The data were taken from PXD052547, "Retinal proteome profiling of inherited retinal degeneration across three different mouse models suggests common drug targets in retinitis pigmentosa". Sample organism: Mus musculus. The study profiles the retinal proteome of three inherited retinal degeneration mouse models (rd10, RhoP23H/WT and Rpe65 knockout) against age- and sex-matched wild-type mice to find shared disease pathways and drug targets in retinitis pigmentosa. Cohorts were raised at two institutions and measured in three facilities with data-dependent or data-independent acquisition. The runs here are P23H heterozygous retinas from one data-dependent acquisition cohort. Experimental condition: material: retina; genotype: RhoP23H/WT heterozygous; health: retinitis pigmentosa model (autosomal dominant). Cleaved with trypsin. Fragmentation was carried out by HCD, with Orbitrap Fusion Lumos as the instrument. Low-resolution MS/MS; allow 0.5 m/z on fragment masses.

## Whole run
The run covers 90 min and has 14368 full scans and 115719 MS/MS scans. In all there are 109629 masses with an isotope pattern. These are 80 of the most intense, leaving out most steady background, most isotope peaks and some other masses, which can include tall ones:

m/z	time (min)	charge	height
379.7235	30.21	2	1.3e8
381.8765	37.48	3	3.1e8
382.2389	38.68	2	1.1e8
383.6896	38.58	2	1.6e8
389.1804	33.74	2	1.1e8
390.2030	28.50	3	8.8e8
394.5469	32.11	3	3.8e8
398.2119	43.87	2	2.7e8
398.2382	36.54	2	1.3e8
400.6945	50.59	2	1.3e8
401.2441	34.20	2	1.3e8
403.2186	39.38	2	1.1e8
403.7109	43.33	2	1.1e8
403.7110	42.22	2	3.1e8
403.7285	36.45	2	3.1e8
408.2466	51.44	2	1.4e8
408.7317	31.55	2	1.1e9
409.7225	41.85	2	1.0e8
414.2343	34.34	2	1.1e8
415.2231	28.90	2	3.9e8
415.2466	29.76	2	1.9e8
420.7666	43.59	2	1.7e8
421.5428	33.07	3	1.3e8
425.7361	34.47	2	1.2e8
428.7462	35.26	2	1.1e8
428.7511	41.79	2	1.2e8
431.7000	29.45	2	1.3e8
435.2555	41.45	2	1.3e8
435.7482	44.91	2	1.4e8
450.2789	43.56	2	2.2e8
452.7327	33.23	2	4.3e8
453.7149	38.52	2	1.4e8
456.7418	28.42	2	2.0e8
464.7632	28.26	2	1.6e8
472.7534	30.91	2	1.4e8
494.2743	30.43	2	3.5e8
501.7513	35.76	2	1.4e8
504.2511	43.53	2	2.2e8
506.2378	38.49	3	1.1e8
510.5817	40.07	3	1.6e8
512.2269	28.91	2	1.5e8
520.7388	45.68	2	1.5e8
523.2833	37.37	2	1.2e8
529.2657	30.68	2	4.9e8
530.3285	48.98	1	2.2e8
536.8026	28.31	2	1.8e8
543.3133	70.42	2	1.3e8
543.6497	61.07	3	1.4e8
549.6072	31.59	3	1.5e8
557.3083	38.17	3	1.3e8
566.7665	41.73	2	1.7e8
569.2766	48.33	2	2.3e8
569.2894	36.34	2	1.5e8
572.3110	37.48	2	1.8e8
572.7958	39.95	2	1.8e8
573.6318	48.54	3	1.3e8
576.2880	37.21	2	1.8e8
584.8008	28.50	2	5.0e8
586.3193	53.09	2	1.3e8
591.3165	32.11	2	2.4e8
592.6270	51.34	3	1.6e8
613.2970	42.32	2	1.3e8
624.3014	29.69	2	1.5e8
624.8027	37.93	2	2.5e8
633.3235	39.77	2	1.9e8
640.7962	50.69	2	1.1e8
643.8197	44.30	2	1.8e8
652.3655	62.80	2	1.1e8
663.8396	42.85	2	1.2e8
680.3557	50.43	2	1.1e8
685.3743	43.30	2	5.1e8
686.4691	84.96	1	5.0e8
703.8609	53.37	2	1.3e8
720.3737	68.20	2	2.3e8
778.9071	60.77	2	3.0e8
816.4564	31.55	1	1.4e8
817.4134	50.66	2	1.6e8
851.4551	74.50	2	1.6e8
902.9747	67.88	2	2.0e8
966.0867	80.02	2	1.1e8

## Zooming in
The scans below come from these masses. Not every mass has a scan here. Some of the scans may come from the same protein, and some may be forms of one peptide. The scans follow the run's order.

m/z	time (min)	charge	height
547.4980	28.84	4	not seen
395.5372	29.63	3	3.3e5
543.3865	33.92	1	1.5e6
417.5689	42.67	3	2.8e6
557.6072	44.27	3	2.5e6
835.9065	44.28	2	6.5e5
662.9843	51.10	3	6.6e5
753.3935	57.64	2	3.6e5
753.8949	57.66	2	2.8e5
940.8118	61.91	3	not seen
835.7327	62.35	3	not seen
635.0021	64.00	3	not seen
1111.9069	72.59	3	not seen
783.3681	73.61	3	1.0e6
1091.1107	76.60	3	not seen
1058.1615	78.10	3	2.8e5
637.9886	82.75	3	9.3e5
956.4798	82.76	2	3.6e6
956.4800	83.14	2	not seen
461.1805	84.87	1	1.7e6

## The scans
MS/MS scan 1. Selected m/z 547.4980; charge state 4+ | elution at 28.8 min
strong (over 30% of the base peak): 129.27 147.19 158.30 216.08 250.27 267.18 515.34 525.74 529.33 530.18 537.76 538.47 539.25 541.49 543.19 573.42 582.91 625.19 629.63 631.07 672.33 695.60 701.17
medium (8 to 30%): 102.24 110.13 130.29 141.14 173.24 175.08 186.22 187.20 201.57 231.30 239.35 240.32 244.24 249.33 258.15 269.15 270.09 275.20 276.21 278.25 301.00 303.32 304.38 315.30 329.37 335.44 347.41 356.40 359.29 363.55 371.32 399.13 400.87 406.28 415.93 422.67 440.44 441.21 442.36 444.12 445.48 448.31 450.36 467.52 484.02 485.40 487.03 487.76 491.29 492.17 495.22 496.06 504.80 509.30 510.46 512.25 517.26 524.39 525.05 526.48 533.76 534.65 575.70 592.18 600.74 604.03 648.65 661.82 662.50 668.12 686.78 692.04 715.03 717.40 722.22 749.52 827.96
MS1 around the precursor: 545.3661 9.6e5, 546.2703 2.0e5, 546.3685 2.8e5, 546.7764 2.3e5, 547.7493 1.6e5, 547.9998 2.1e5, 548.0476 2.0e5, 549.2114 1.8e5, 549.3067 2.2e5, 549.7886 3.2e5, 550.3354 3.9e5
Peak annotations: [(147.19, "y1"), (444.12, "y4"), (537.76, "y9(2+)"), (573.42, "y10(2+)"), (631.07, "y11(2+)"), (695.60, "y12(2+)"), (625.19, "y16(3+)"), (186.22, "b2"), (672.33, "b12(2+)"), (543.19, "precursor-18(4+)")]
Peptide call: NAEKPEEEDATEEDRPAEK
ID confidence: 99%
Source protein: Visual system homeobox 2 (Vsx2, Q61412)

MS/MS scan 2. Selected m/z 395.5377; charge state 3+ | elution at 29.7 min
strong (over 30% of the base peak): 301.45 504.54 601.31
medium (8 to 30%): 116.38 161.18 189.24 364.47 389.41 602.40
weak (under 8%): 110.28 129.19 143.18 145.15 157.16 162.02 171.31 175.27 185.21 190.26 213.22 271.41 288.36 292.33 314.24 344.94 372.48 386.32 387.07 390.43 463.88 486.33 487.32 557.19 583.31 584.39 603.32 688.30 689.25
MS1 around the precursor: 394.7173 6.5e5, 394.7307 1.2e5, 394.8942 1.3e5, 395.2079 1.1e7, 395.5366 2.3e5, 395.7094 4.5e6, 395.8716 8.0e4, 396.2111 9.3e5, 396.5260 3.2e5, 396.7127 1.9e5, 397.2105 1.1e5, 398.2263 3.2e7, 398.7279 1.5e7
Peak annotations: none
Peptide call: no confident match

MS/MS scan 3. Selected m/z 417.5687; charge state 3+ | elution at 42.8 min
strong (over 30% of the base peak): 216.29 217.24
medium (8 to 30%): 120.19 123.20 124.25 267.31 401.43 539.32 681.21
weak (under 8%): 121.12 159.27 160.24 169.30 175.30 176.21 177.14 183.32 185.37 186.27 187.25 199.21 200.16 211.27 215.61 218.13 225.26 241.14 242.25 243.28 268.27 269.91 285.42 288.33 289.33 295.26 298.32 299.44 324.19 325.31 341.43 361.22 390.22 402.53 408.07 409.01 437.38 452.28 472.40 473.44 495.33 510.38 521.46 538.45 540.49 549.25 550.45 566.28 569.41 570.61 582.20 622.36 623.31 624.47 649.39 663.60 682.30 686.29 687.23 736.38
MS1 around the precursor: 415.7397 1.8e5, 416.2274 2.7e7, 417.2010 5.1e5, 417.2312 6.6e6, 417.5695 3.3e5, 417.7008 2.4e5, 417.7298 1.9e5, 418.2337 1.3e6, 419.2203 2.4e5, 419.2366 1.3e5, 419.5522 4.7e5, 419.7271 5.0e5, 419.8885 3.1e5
Peak annotations: [(175.30, "y1"), (288.33, "y2"), (401.43, "y3"), (472.40, "y4"), (569.41, "y5"), (285.42, "y5(2+)"), (324.19, "b3"), (681.21, "b6"), (341.43, "b6(2+)"), (159.27, "a2"), (402.53, "y3 isotope"), (473.44, "y4 isotope"), (570.61, "y5 isotope"), (682.30, "b6 isotope")]
Peptide call: VSHIEDPALIR at M+1
ID confidence: 90%
Source protein: NADH dehydrogenase [ubiquinone] 1 beta subcomplex subunit 4 (Ndufb4, Q9CQC7)

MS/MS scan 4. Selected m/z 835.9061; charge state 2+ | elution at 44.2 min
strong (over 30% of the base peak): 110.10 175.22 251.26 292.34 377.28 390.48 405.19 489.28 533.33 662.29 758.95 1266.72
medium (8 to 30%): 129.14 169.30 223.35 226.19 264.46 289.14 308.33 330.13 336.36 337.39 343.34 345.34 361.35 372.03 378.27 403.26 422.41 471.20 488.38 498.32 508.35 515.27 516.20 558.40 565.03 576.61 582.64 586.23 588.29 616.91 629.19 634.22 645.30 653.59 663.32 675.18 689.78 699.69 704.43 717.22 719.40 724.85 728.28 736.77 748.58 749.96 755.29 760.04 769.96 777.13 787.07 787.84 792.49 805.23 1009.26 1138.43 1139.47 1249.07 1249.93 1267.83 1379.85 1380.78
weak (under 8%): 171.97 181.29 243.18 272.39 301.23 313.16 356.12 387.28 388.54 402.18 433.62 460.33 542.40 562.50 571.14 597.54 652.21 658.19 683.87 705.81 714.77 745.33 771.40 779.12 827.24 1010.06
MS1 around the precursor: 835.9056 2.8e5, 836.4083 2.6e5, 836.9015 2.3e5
Peak annotations: [(175.22, "y1"), (289.14, "y2"), (390.48, "y3"), (489.28, "y4"), (588.29, "y5"), (748.58, "y6"), (403.26, "y7(2+)"), (1138.43, "y10"), (1266.72, "y11"), (1379.85, "y12"), (758.95, "y13(2+)"), (292.34, "b3"), (405.19, "b4"), (533.33, "b5"), (662.29, "b6"), (719.40, "b7"), (542.40, "b10(2+)"), (387.28, "b4-18"), (515.27, "b5-18"), (516.20, "b5-17"), (645.30, "b6-17"), (377.28, "a4"), (110.10, "Imm-H"), (663.32, "b6 isotope"), (1139.47, "y10 isotope"), (1267.83, "y11 isotope"), (1380.78, "y12 isotope")]
Peptide call: PGHLQEGFGC(cam)VVTNR
ID confidence: 99%
Source protein: SERPINE1 mRNA-binding protein 1 (Serbp1, Q9CY58)

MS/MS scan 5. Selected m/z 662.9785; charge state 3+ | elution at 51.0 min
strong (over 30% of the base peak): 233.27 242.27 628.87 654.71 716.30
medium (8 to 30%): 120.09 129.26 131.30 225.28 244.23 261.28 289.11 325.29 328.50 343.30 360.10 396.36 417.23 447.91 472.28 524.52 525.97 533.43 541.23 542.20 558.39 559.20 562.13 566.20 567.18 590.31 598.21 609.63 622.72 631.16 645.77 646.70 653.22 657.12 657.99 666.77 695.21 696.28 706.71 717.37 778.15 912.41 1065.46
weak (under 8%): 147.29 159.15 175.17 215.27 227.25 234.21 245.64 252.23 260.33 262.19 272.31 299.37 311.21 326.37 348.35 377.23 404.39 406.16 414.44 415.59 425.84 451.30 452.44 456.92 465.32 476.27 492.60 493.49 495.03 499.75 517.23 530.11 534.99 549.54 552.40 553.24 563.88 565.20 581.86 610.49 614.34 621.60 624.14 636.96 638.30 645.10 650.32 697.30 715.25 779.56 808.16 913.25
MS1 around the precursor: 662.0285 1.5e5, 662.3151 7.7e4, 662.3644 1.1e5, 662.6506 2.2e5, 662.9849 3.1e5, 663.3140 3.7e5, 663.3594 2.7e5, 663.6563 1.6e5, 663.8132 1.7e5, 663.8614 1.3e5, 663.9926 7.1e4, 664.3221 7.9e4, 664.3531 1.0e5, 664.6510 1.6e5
Peak annotations: [(175.17, "y1"), (451.30, "y3"), (566.20, "y4"), (695.21, "y5"), (525.97, "y9(2+)"), (666.77, "y12(2+)"), (562.13, "b10(2+)"), (590.31, "b11(2+)"), (646.70, "b12(2+)"), (541.23, "b4-18"), (542.20, "b4-17"), (657.12, "precursor-18(3+)"), (120.09, "Imm-F"), (159.15, "Imm-W")]
Peptide call: KWEN(deam)PPPSNAGLEDFER
ID confidence: 55%
Also possible: KWENPPPSN(deam)AGLEDFER 35%
Source protein: cAMP-dependent protein kinase catalytic subunit beta (Prkacb, P68181)

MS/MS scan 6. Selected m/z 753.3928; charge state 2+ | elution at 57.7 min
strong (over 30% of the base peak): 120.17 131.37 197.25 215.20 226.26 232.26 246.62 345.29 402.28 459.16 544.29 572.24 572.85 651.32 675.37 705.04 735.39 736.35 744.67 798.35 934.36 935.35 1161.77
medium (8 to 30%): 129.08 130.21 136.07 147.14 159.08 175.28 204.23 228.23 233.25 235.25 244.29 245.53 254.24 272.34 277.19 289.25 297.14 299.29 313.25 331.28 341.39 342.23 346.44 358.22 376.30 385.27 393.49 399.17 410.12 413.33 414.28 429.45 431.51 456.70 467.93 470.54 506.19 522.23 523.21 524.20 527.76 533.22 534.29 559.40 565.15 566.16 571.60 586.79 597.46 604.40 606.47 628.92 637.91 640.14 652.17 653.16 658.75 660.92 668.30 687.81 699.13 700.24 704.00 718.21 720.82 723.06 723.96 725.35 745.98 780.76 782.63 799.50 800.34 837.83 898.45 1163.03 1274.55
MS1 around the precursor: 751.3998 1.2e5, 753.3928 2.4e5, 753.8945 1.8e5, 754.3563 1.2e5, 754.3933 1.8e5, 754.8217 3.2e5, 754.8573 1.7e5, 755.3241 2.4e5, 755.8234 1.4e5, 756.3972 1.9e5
Peak annotations: [(147.14, "y1"), (331.28, "y3"), (934.36, "y9"), (467.93, "y9(2+)"), (1161.77, "y12"), (637.91, "y13(2+)"), (718.21, "y14(2+)"), (232.26, "b2"), (345.29, "b3"), (459.16, "b5"), (572.24, "b6"), (129.08, "y1-18"), (313.25, "y3-18"), (651.32, "b7-18"), (204.23, "a2"), (402.28, "y4 or b4"), (744.67, "precursor-18(2+)"), (136.07, "Imm-Y"), (935.35, "y9 isotope")]
Peptide call: AC(cam)LGGLPSNAYAAIK
ID confidence: 99%
Source protein: Cathepsin F (Ctsf, Q9R013)

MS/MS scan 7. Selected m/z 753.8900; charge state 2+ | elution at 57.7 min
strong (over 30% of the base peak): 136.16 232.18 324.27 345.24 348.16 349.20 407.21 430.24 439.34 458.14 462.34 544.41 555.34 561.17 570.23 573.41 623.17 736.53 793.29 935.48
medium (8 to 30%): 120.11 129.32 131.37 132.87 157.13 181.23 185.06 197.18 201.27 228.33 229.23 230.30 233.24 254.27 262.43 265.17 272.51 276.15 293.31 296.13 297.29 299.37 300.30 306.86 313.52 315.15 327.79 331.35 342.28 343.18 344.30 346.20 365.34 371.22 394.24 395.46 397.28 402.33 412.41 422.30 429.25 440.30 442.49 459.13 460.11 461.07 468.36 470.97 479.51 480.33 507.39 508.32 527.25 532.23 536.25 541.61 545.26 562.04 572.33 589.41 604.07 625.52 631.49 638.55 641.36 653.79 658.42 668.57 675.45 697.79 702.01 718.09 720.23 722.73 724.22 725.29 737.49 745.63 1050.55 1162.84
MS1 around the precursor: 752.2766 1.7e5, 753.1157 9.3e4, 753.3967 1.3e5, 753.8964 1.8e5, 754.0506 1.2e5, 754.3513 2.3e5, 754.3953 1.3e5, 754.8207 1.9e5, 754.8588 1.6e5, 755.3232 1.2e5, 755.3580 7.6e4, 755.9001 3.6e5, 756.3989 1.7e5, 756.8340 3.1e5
Relative to scan 6, the neutral mass is about 0.99 Da heavier. The peaks in common include scan 6's b2, b3, b6, y3 and y9(2+).
Peak annotations: [(331.35, "y3"), (935.48, "y9"), (468.36, "y9(2+)"), (1162.84, "y12"), (638.55, "y13(2+)"), (232.18, "b2"), (345.24, "b3"), (572.33, "b6"), (402.33, "y4 or b4"), (136.16, "Imm-Y")]
Peptide call: AC(cam)LGGLPSN(deam)AYAAIK
ID confidence: 80%
Source protein: Cathepsin F (Ctsf, Q9R013), if the peptide is right

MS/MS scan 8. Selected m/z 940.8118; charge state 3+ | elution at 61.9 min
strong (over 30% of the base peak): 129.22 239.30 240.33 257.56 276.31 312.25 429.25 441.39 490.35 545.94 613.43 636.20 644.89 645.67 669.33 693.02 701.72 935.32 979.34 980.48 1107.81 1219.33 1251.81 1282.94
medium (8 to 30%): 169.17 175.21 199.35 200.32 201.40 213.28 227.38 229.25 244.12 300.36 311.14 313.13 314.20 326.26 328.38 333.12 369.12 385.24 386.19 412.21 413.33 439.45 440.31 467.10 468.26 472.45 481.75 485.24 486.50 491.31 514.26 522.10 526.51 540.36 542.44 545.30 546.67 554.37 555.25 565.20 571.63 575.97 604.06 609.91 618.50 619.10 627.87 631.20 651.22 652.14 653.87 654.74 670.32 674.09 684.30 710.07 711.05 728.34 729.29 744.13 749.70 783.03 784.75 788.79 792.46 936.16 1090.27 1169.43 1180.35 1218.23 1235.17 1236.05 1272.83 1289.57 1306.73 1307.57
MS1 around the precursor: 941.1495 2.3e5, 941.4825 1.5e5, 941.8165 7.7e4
Peak annotations: [(175.21, "y1"), (312.25, "y2"), (441.39, "y3"), (540.36, "y4"), (669.33, "y5"), (979.34, "y8"), (490.35, "y8(2+)"), (1107.81, "y9"), (618.50, "y10(2+)"), (1306.73, "y11"), (1218.23, "y21(2+)"), (1282.94, "y22(2+)"), (129.22, "b2(2+)"), (386.19, "b3"), (485.24, "b4"), (300.36, "b5(2+)"), (728.34, "b6"), (644.89, "b11(2+)"), (701.72, "b12(2+)"), (239.30, "b2-18"), (229.25, "a2"), (670.32, "y5 isotope"), (980.48, "y8 isotope"), (1307.57, "y11 isotope")]
Peptide call: QKEVNENFAIDLIAQQPVNEVEHR
ID confidence: 99%
Source protein: NADH dehydrogenase [ubiquinone] iron-sulfur protein 6, mitochondrial (Ndufs6, P52503)

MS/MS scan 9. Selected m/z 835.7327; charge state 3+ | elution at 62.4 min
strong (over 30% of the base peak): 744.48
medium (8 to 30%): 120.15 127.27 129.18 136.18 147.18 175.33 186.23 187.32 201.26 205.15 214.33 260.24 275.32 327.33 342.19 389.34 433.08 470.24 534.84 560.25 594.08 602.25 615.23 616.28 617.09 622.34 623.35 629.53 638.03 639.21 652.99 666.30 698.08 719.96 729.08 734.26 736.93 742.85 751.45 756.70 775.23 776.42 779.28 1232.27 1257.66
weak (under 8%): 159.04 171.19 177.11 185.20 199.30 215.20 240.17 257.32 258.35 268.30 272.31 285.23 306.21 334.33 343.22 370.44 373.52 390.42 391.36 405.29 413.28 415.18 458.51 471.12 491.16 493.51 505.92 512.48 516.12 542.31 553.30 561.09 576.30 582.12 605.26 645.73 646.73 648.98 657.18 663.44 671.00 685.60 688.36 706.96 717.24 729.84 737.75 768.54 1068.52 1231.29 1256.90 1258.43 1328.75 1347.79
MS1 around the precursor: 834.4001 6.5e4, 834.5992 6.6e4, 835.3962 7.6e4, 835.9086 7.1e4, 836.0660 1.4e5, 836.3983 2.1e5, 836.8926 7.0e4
Peak annotations: [(147.18, "y1"), (275.32, "y2"), (560.25, "y5"), (744.48, "y7"), (638.03, "y11(2+)"), (622.34, "b5"), (1068.52, "b10"), (534.84, "b10(2+)"), (616.28, "b11(2+)"), (751.45, "b13(2+)"), (129.18, "y1-18"), (542.31, "y5-18"), (491.16, "b4-18"), (120.15, "Imm-F"), (136.18, "Imm-Y")]
Peptide call: HEQNIDC(cam)GGGYVK(carb)LFPSGLDQK
ID confidence: 90%
Source protein: Calreticulin (Calr, P14211)

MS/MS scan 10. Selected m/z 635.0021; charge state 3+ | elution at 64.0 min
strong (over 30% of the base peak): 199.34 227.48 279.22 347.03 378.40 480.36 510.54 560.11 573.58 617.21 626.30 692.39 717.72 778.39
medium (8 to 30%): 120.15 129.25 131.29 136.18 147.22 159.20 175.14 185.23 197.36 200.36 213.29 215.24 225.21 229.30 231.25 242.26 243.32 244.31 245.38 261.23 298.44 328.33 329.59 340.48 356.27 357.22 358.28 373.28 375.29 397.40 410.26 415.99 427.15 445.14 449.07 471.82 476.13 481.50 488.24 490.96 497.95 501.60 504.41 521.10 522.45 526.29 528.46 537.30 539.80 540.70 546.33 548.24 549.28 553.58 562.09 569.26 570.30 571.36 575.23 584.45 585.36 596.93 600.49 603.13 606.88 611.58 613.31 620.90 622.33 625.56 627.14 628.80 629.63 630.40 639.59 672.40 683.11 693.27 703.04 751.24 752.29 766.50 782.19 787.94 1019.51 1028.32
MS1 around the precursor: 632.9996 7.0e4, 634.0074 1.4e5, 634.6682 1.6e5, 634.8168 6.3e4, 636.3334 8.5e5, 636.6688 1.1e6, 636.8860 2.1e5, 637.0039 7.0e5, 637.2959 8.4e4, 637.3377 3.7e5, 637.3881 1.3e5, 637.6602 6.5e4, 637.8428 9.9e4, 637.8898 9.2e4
Peak annotations: [(175.14, "y1"), (480.36, "y4"), (692.39, "y6"), (347.03, "y6(2+)"), (1019.51, "y9"), (510.54, "y9(2+)"), (560.11, "y10(2+)"), (717.72, "y13(2+)"), (782.19, "y14(2+)"), (227.48, "b2"), (584.45, "b5"), (490.96, "b9(2+)"), (766.50, "b7-18"), (199.34, "a2"), (481.50, "y4 isotope"), (693.27, "y6 isotope")]
Peptide call: LLIEDLSVPETPDPAHR at M+1
ID confidence: 99%
Source protein: Actin-binding LIM protein 1 (Ablim1, Q8K4G5)

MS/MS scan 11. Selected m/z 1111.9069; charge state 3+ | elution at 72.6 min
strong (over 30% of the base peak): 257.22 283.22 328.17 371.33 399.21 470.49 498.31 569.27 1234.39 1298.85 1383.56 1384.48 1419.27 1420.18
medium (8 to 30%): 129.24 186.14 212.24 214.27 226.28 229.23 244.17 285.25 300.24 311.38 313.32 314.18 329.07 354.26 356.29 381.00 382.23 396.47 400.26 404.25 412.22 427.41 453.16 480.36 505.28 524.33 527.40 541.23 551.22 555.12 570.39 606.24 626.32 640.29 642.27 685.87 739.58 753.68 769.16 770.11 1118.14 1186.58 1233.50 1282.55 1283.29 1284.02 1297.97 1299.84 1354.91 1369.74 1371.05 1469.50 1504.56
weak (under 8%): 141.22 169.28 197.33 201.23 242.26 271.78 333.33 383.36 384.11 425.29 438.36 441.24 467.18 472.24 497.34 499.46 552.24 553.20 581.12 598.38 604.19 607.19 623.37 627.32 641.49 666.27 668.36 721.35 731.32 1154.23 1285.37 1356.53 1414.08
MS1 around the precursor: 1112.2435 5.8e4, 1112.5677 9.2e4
Peak annotations: [(333.33, "y3"), (404.25, "y4"), (505.28, "y5"), (606.24, "y6"), (1282.55, "y12"), (1369.74, "y13"), (1118.14, "y21(2+)"), (1233.50, "y23(2+)"), (1354.91, "y25(2+)"), (1383.56, "y26(2+)"), (186.14, "b3"), (257.22, "b4"), (129.24, "b4(2+)"), (328.17, "b5"), (399.21, "b6"), (498.31, "b7"), (569.27, "b8"), (626.32, "b9"), (1186.58, "b14"), (1283.29, "b27(2+)"), (480.36, "b7-18"), (551.22, "b8-18"), (721.35, "b10-18"), (598.38, "a9"), (229.23, "y2-17 or a4"), (400.26, "b6 isotope"), (499.46, "b7 isotope"), (570.39, "b8 isotope"), (607.19, "y6 isotope"), (627.32, "b9 isotope")]
Peptide call: GGAAAAVAGLEC(cam)ASLLDKPVLSPESSIYTTASAR
ID confidence: 99%
Source protein: Potassium voltage-gated channel subfamily B member 1 (Kcnb1, Q03717)

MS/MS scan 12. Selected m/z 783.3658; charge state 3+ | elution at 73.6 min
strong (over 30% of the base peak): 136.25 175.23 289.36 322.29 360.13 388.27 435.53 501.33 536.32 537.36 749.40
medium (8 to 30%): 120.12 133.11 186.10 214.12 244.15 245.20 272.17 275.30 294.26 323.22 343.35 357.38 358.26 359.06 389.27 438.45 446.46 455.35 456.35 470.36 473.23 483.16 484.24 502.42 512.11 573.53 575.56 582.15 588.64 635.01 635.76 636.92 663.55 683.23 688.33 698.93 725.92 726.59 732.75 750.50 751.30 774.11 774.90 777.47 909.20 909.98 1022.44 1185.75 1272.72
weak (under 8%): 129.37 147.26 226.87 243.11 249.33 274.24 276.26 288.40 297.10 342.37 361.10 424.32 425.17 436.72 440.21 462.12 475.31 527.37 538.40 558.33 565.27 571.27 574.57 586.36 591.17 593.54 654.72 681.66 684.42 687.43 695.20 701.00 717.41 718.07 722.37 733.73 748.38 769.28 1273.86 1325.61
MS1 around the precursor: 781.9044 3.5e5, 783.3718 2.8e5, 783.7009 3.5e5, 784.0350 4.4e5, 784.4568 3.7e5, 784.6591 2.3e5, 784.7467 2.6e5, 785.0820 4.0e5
Peak annotations: [(175.23, "y1"), (322.29, "y2"), (435.53, "y3"), (536.32, "y4"), (749.40, "y6"), (455.35, "y7(2+)"), (1022.44, "y8"), (512.11, "y8(2+)"), (1185.75, "y9"), (593.54, "y9(2+)"), (1272.72, "y10"), (289.36, "b3"), (388.27, "b4"), (501.33, "b5"), (717.41, "b7"), (582.15, "b11(2+)"), (1325.61, "b12"), (663.55, "b12(2+)"), (272.17, "b3-17"), (147.26, "a2"), (777.47, "precursor-18(3+)"), (120.12, "Imm-F"), (136.25, "Imm-Y"), (389.27, "b4 isotope"), (436.72, "y3 isotope"), (502.42, "b5 isotope"), (537.36, "y4 isotope"), (750.50, "y6 isotope"), (1273.86, "y10 isotope")]
Peptide call: SSNVLSEDQDSYLC(cam)NVTLFR at M+1
ID confidence: 85%
Also possible: SSNVLSEDQ(deam)DSYLC(cam)NVTLFR 5%
Source protein: V-type proton ATPase subunit C 1 (Atp6v1c1, Q9Z1G3)

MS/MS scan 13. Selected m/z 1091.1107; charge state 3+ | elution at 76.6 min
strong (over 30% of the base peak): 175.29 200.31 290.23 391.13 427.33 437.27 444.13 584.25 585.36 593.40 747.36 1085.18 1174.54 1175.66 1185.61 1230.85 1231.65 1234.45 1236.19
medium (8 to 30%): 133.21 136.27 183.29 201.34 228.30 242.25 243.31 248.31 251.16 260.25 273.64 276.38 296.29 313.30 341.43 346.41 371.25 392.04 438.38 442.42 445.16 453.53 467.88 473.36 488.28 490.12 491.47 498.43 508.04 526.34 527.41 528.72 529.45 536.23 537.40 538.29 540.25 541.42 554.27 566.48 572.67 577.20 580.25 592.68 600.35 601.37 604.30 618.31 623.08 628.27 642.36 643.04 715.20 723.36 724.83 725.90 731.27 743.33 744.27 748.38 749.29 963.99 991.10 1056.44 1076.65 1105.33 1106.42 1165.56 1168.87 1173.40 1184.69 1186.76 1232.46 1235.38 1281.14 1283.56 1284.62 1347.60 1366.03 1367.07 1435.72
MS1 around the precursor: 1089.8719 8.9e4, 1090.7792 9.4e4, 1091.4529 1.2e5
Peak annotations: [(175.29, "y1"), (290.23, "y2"), (437.27, "y3"), (584.25, "y4"), (747.36, "y5"), (1105.33, "y8"), (1234.45, "y9"), (1347.60, "y10"), (628.27, "b5"), (743.33, "b6"), (1056.44, "b9"), (1184.69, "b10"), (1283.56, "b11"), (642.36, "b11(2+)"), (1085.18, "precursor-18(3+)"), (136.27, "Imm-Y"), (438.38, "y3 isotope"), (744.27, "b6 isotope"), (748.38, "y5 isotope"), (1106.42, "y8 isotope"), (1235.38, "y9 isotope"), (1284.62, "b11 isotope")]
Peptide call: DC(cam)NTHDSLLQVC(cam)DDYSLEDNEYFFDR at M+1
ID confidence: 40%
Also possible: DC(cam)NTHDSLLQVC(cam)DDYSLEDN(deam)EYFFDR 30%; DC(cam)NTHDSLLQ(deam)VC(cam)DDYSLEDNEYFFDR 10%
Source protein: Potassium voltage-gated channel subfamily B member 1 (Kcnb1, Q03717)

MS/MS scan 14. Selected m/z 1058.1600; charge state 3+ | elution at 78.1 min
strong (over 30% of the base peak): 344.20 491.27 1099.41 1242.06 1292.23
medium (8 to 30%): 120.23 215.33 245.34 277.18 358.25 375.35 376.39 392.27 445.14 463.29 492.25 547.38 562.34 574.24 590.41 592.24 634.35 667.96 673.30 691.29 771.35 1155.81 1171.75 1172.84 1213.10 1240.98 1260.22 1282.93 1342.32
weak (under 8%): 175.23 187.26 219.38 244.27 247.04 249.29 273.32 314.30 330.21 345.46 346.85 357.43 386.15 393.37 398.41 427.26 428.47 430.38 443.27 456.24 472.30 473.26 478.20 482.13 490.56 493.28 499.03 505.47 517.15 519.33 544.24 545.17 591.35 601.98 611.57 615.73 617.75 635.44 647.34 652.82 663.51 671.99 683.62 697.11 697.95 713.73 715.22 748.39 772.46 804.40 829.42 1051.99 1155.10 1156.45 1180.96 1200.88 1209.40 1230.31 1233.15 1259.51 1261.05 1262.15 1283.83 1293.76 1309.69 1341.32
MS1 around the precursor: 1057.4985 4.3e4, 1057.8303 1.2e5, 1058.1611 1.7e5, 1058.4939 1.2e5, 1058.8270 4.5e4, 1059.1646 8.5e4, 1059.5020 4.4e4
Peak annotations: [(175.23, "y1"), (375.35, "y3"), (547.38, "y5"), (634.35, "y6"), (771.35, "y7"), (1293.76, "y11"), (804.40, "y14(2+)"), (1099.41, "y19(2+)"), (1213.10, "y21(2+)"), (1242.06, "y22(2+)"), (1292.23, "y23(2+)"), (215.33, "b2"), (344.20, "b3"), (491.27, "b4"), (590.41, "b5"), (691.29, "b6"), (748.39, "b7"), (1342.32, "b24(2+)"), (358.25, "y3-17"), (472.30, "y4-18"), (673.30, "b6-18"), (187.26, "a2"), (463.29, "a4"), (562.34, "a5"), (120.23, "Imm-F"), (492.25, "b4 isotope"), (591.35, "b5 isotope"), (635.44, "y6 isotope"), (772.46, "y7 isotope")]
Peptide call: VDEFVTGNLSFDQIN(deam)QAFDLM(ox)HSGDSIR
ID confidence: 55%
Also possible: VDEFVTGNLSFDQINQ(deam)AFDLM(ox)HSGDSIR 30%; VDEFVTGNLSFDQ(deam)INQAFDLM(ox)HSGDSIR 5%
Source protein: Alcohol dehydrogenase class-3 (Adh5, P28474)

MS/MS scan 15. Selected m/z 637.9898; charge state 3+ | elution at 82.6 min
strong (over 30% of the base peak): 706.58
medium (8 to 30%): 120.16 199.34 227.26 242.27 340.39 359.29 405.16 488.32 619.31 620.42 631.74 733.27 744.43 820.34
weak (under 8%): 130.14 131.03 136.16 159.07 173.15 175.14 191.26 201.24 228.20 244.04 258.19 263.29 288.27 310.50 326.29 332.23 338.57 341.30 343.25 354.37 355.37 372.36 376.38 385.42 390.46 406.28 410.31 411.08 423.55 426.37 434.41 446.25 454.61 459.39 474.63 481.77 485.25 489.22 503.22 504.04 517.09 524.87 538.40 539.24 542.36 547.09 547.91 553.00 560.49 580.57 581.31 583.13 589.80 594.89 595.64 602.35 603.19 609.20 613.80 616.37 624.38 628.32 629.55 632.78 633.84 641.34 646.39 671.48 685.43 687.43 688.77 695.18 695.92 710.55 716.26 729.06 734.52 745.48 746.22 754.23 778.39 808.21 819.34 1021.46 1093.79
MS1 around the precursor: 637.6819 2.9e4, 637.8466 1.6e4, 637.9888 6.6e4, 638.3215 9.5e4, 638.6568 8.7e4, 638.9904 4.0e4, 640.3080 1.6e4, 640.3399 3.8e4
Peak annotations: [(175.14, "y1"), (288.27, "y2"), (359.29, "y3"), (488.32, "y4"), (619.31, "y5"), (1021.46, "y9"), (641.34, "y11(2+)"), (242.27, "b2"), (405.16, "b3"), (744.43, "b6"), (485.25, "b4-17"), (120.16, "Imm-F"), (136.16, "Imm-Y"), (406.28, "b3 isotope"), (489.22, "y4 isotope"), (620.42, "y5 isotope"), (745.48, "b6 isotope")]
Peptide call: LQYPELFDSLSMEALR
ID confidence: 99%
Source protein: Retinaldehyde-binding protein 1 (Rlbp1, Q9Z275)

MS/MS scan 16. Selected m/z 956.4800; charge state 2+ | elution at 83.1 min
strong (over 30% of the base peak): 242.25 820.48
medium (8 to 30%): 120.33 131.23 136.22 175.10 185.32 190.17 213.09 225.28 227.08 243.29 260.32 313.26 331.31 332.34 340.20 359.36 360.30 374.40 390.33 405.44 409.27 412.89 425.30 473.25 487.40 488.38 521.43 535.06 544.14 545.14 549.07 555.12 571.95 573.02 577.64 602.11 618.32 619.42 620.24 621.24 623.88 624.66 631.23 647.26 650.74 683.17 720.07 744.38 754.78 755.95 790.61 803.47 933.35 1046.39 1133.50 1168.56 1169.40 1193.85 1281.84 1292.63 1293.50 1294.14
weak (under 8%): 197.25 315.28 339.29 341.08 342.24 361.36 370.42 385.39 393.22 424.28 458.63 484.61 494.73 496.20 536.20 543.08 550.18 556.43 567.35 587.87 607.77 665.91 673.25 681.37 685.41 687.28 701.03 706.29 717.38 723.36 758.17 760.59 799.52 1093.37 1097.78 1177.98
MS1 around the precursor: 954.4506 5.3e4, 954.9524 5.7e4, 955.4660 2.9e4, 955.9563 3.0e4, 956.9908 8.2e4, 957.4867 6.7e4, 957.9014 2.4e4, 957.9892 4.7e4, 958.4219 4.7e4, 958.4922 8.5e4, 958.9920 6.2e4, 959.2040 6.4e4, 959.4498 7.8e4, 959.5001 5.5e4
Same neutral mass as scan 15, in a different charge state. Recurring here: scan 15's b2, b3, b6, y1, y3, y4 and y5.
Peak annotations: [(175.10, "y1"), (359.36, "y3"), (488.38, "y4"), (619.42, "y5"), (706.29, "y6"), (1168.56, "y10"), (1281.84, "y11"), (242.25, "b2"), (405.44, "b3"), (631.23, "b5"), (744.38, "b6"), (342.24, "y3-17"), (225.28, "b2-17"), (120.33, "Imm-F"), (136.22, "Imm-Y")]
Peptide call: LQYPELFDSLSMEALR
ID confidence: 99%
Source protein: Retinaldehyde-binding protein 1 (Rlbp1, Q9Z275)

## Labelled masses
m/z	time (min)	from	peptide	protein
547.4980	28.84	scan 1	NAEKPEEEDATEEDRPAEK	Vsx2
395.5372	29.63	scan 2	unknown	-
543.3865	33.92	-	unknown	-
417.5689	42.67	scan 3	VSHIEDPALIR at M+1	Ndufb4
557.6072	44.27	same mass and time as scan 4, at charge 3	PGHLQEGFGC(cam)VVTNR	Serbp1
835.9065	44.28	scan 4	PGHLQEGFGC(cam)VVTNR	Serbp1
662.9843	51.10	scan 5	KWEN(deam)PPPSNAGLEDFER (site uncertain)	Prkacb
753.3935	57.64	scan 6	AC(cam)LGGLPSNAYAAIK	Ctsf
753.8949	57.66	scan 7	AC(cam)LGGLPSN(deam)AYAAIK (uncertain)	Ctsf, if the peptide is right
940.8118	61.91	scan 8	QKEVNENFAIDLIAQQPVNEVEHR	Ndufs6
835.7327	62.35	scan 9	HEQNIDC(cam)GGGYVK(carb)LFPSGLDQK	Calr
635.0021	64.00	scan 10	LLIEDLSVPETPDPAHR at M+1	Ablim1
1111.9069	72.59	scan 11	GGAAAAVAGLEC(cam)ASLLDKPVLSPESSIYTTASAR	Kcnb1
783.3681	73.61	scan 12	SSNVLSEDQDSYLC(cam)NVTLFR at M+1 (modification uncertain)	Atp6v1c1
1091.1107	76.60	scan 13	DC(cam)NTHDSLLQVC(cam)DDYSLEDNEYFFDR at M+1 (modification uncertain)	Kcnb1
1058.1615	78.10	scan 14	VDEFVTGNLSFDQIN(deam)QAFDLM(ox)HSGDSIR (site uncertain)	Adh5
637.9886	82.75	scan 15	LQYPELFDSLSMEALR	Rlbp1
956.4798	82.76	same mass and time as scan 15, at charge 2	LQYPELFDSLSMEALR	Rlbp1
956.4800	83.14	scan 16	LQYPELFDSLSMEALR	Rlbp1
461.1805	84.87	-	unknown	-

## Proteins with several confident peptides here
- Scans 11 and 13: 2 peptides of Potassium voltage-gated channel subfamily B member 1 (Kcnb1, Q03717). These scans cover residues 62-87 and 698-731 of its 857 residues.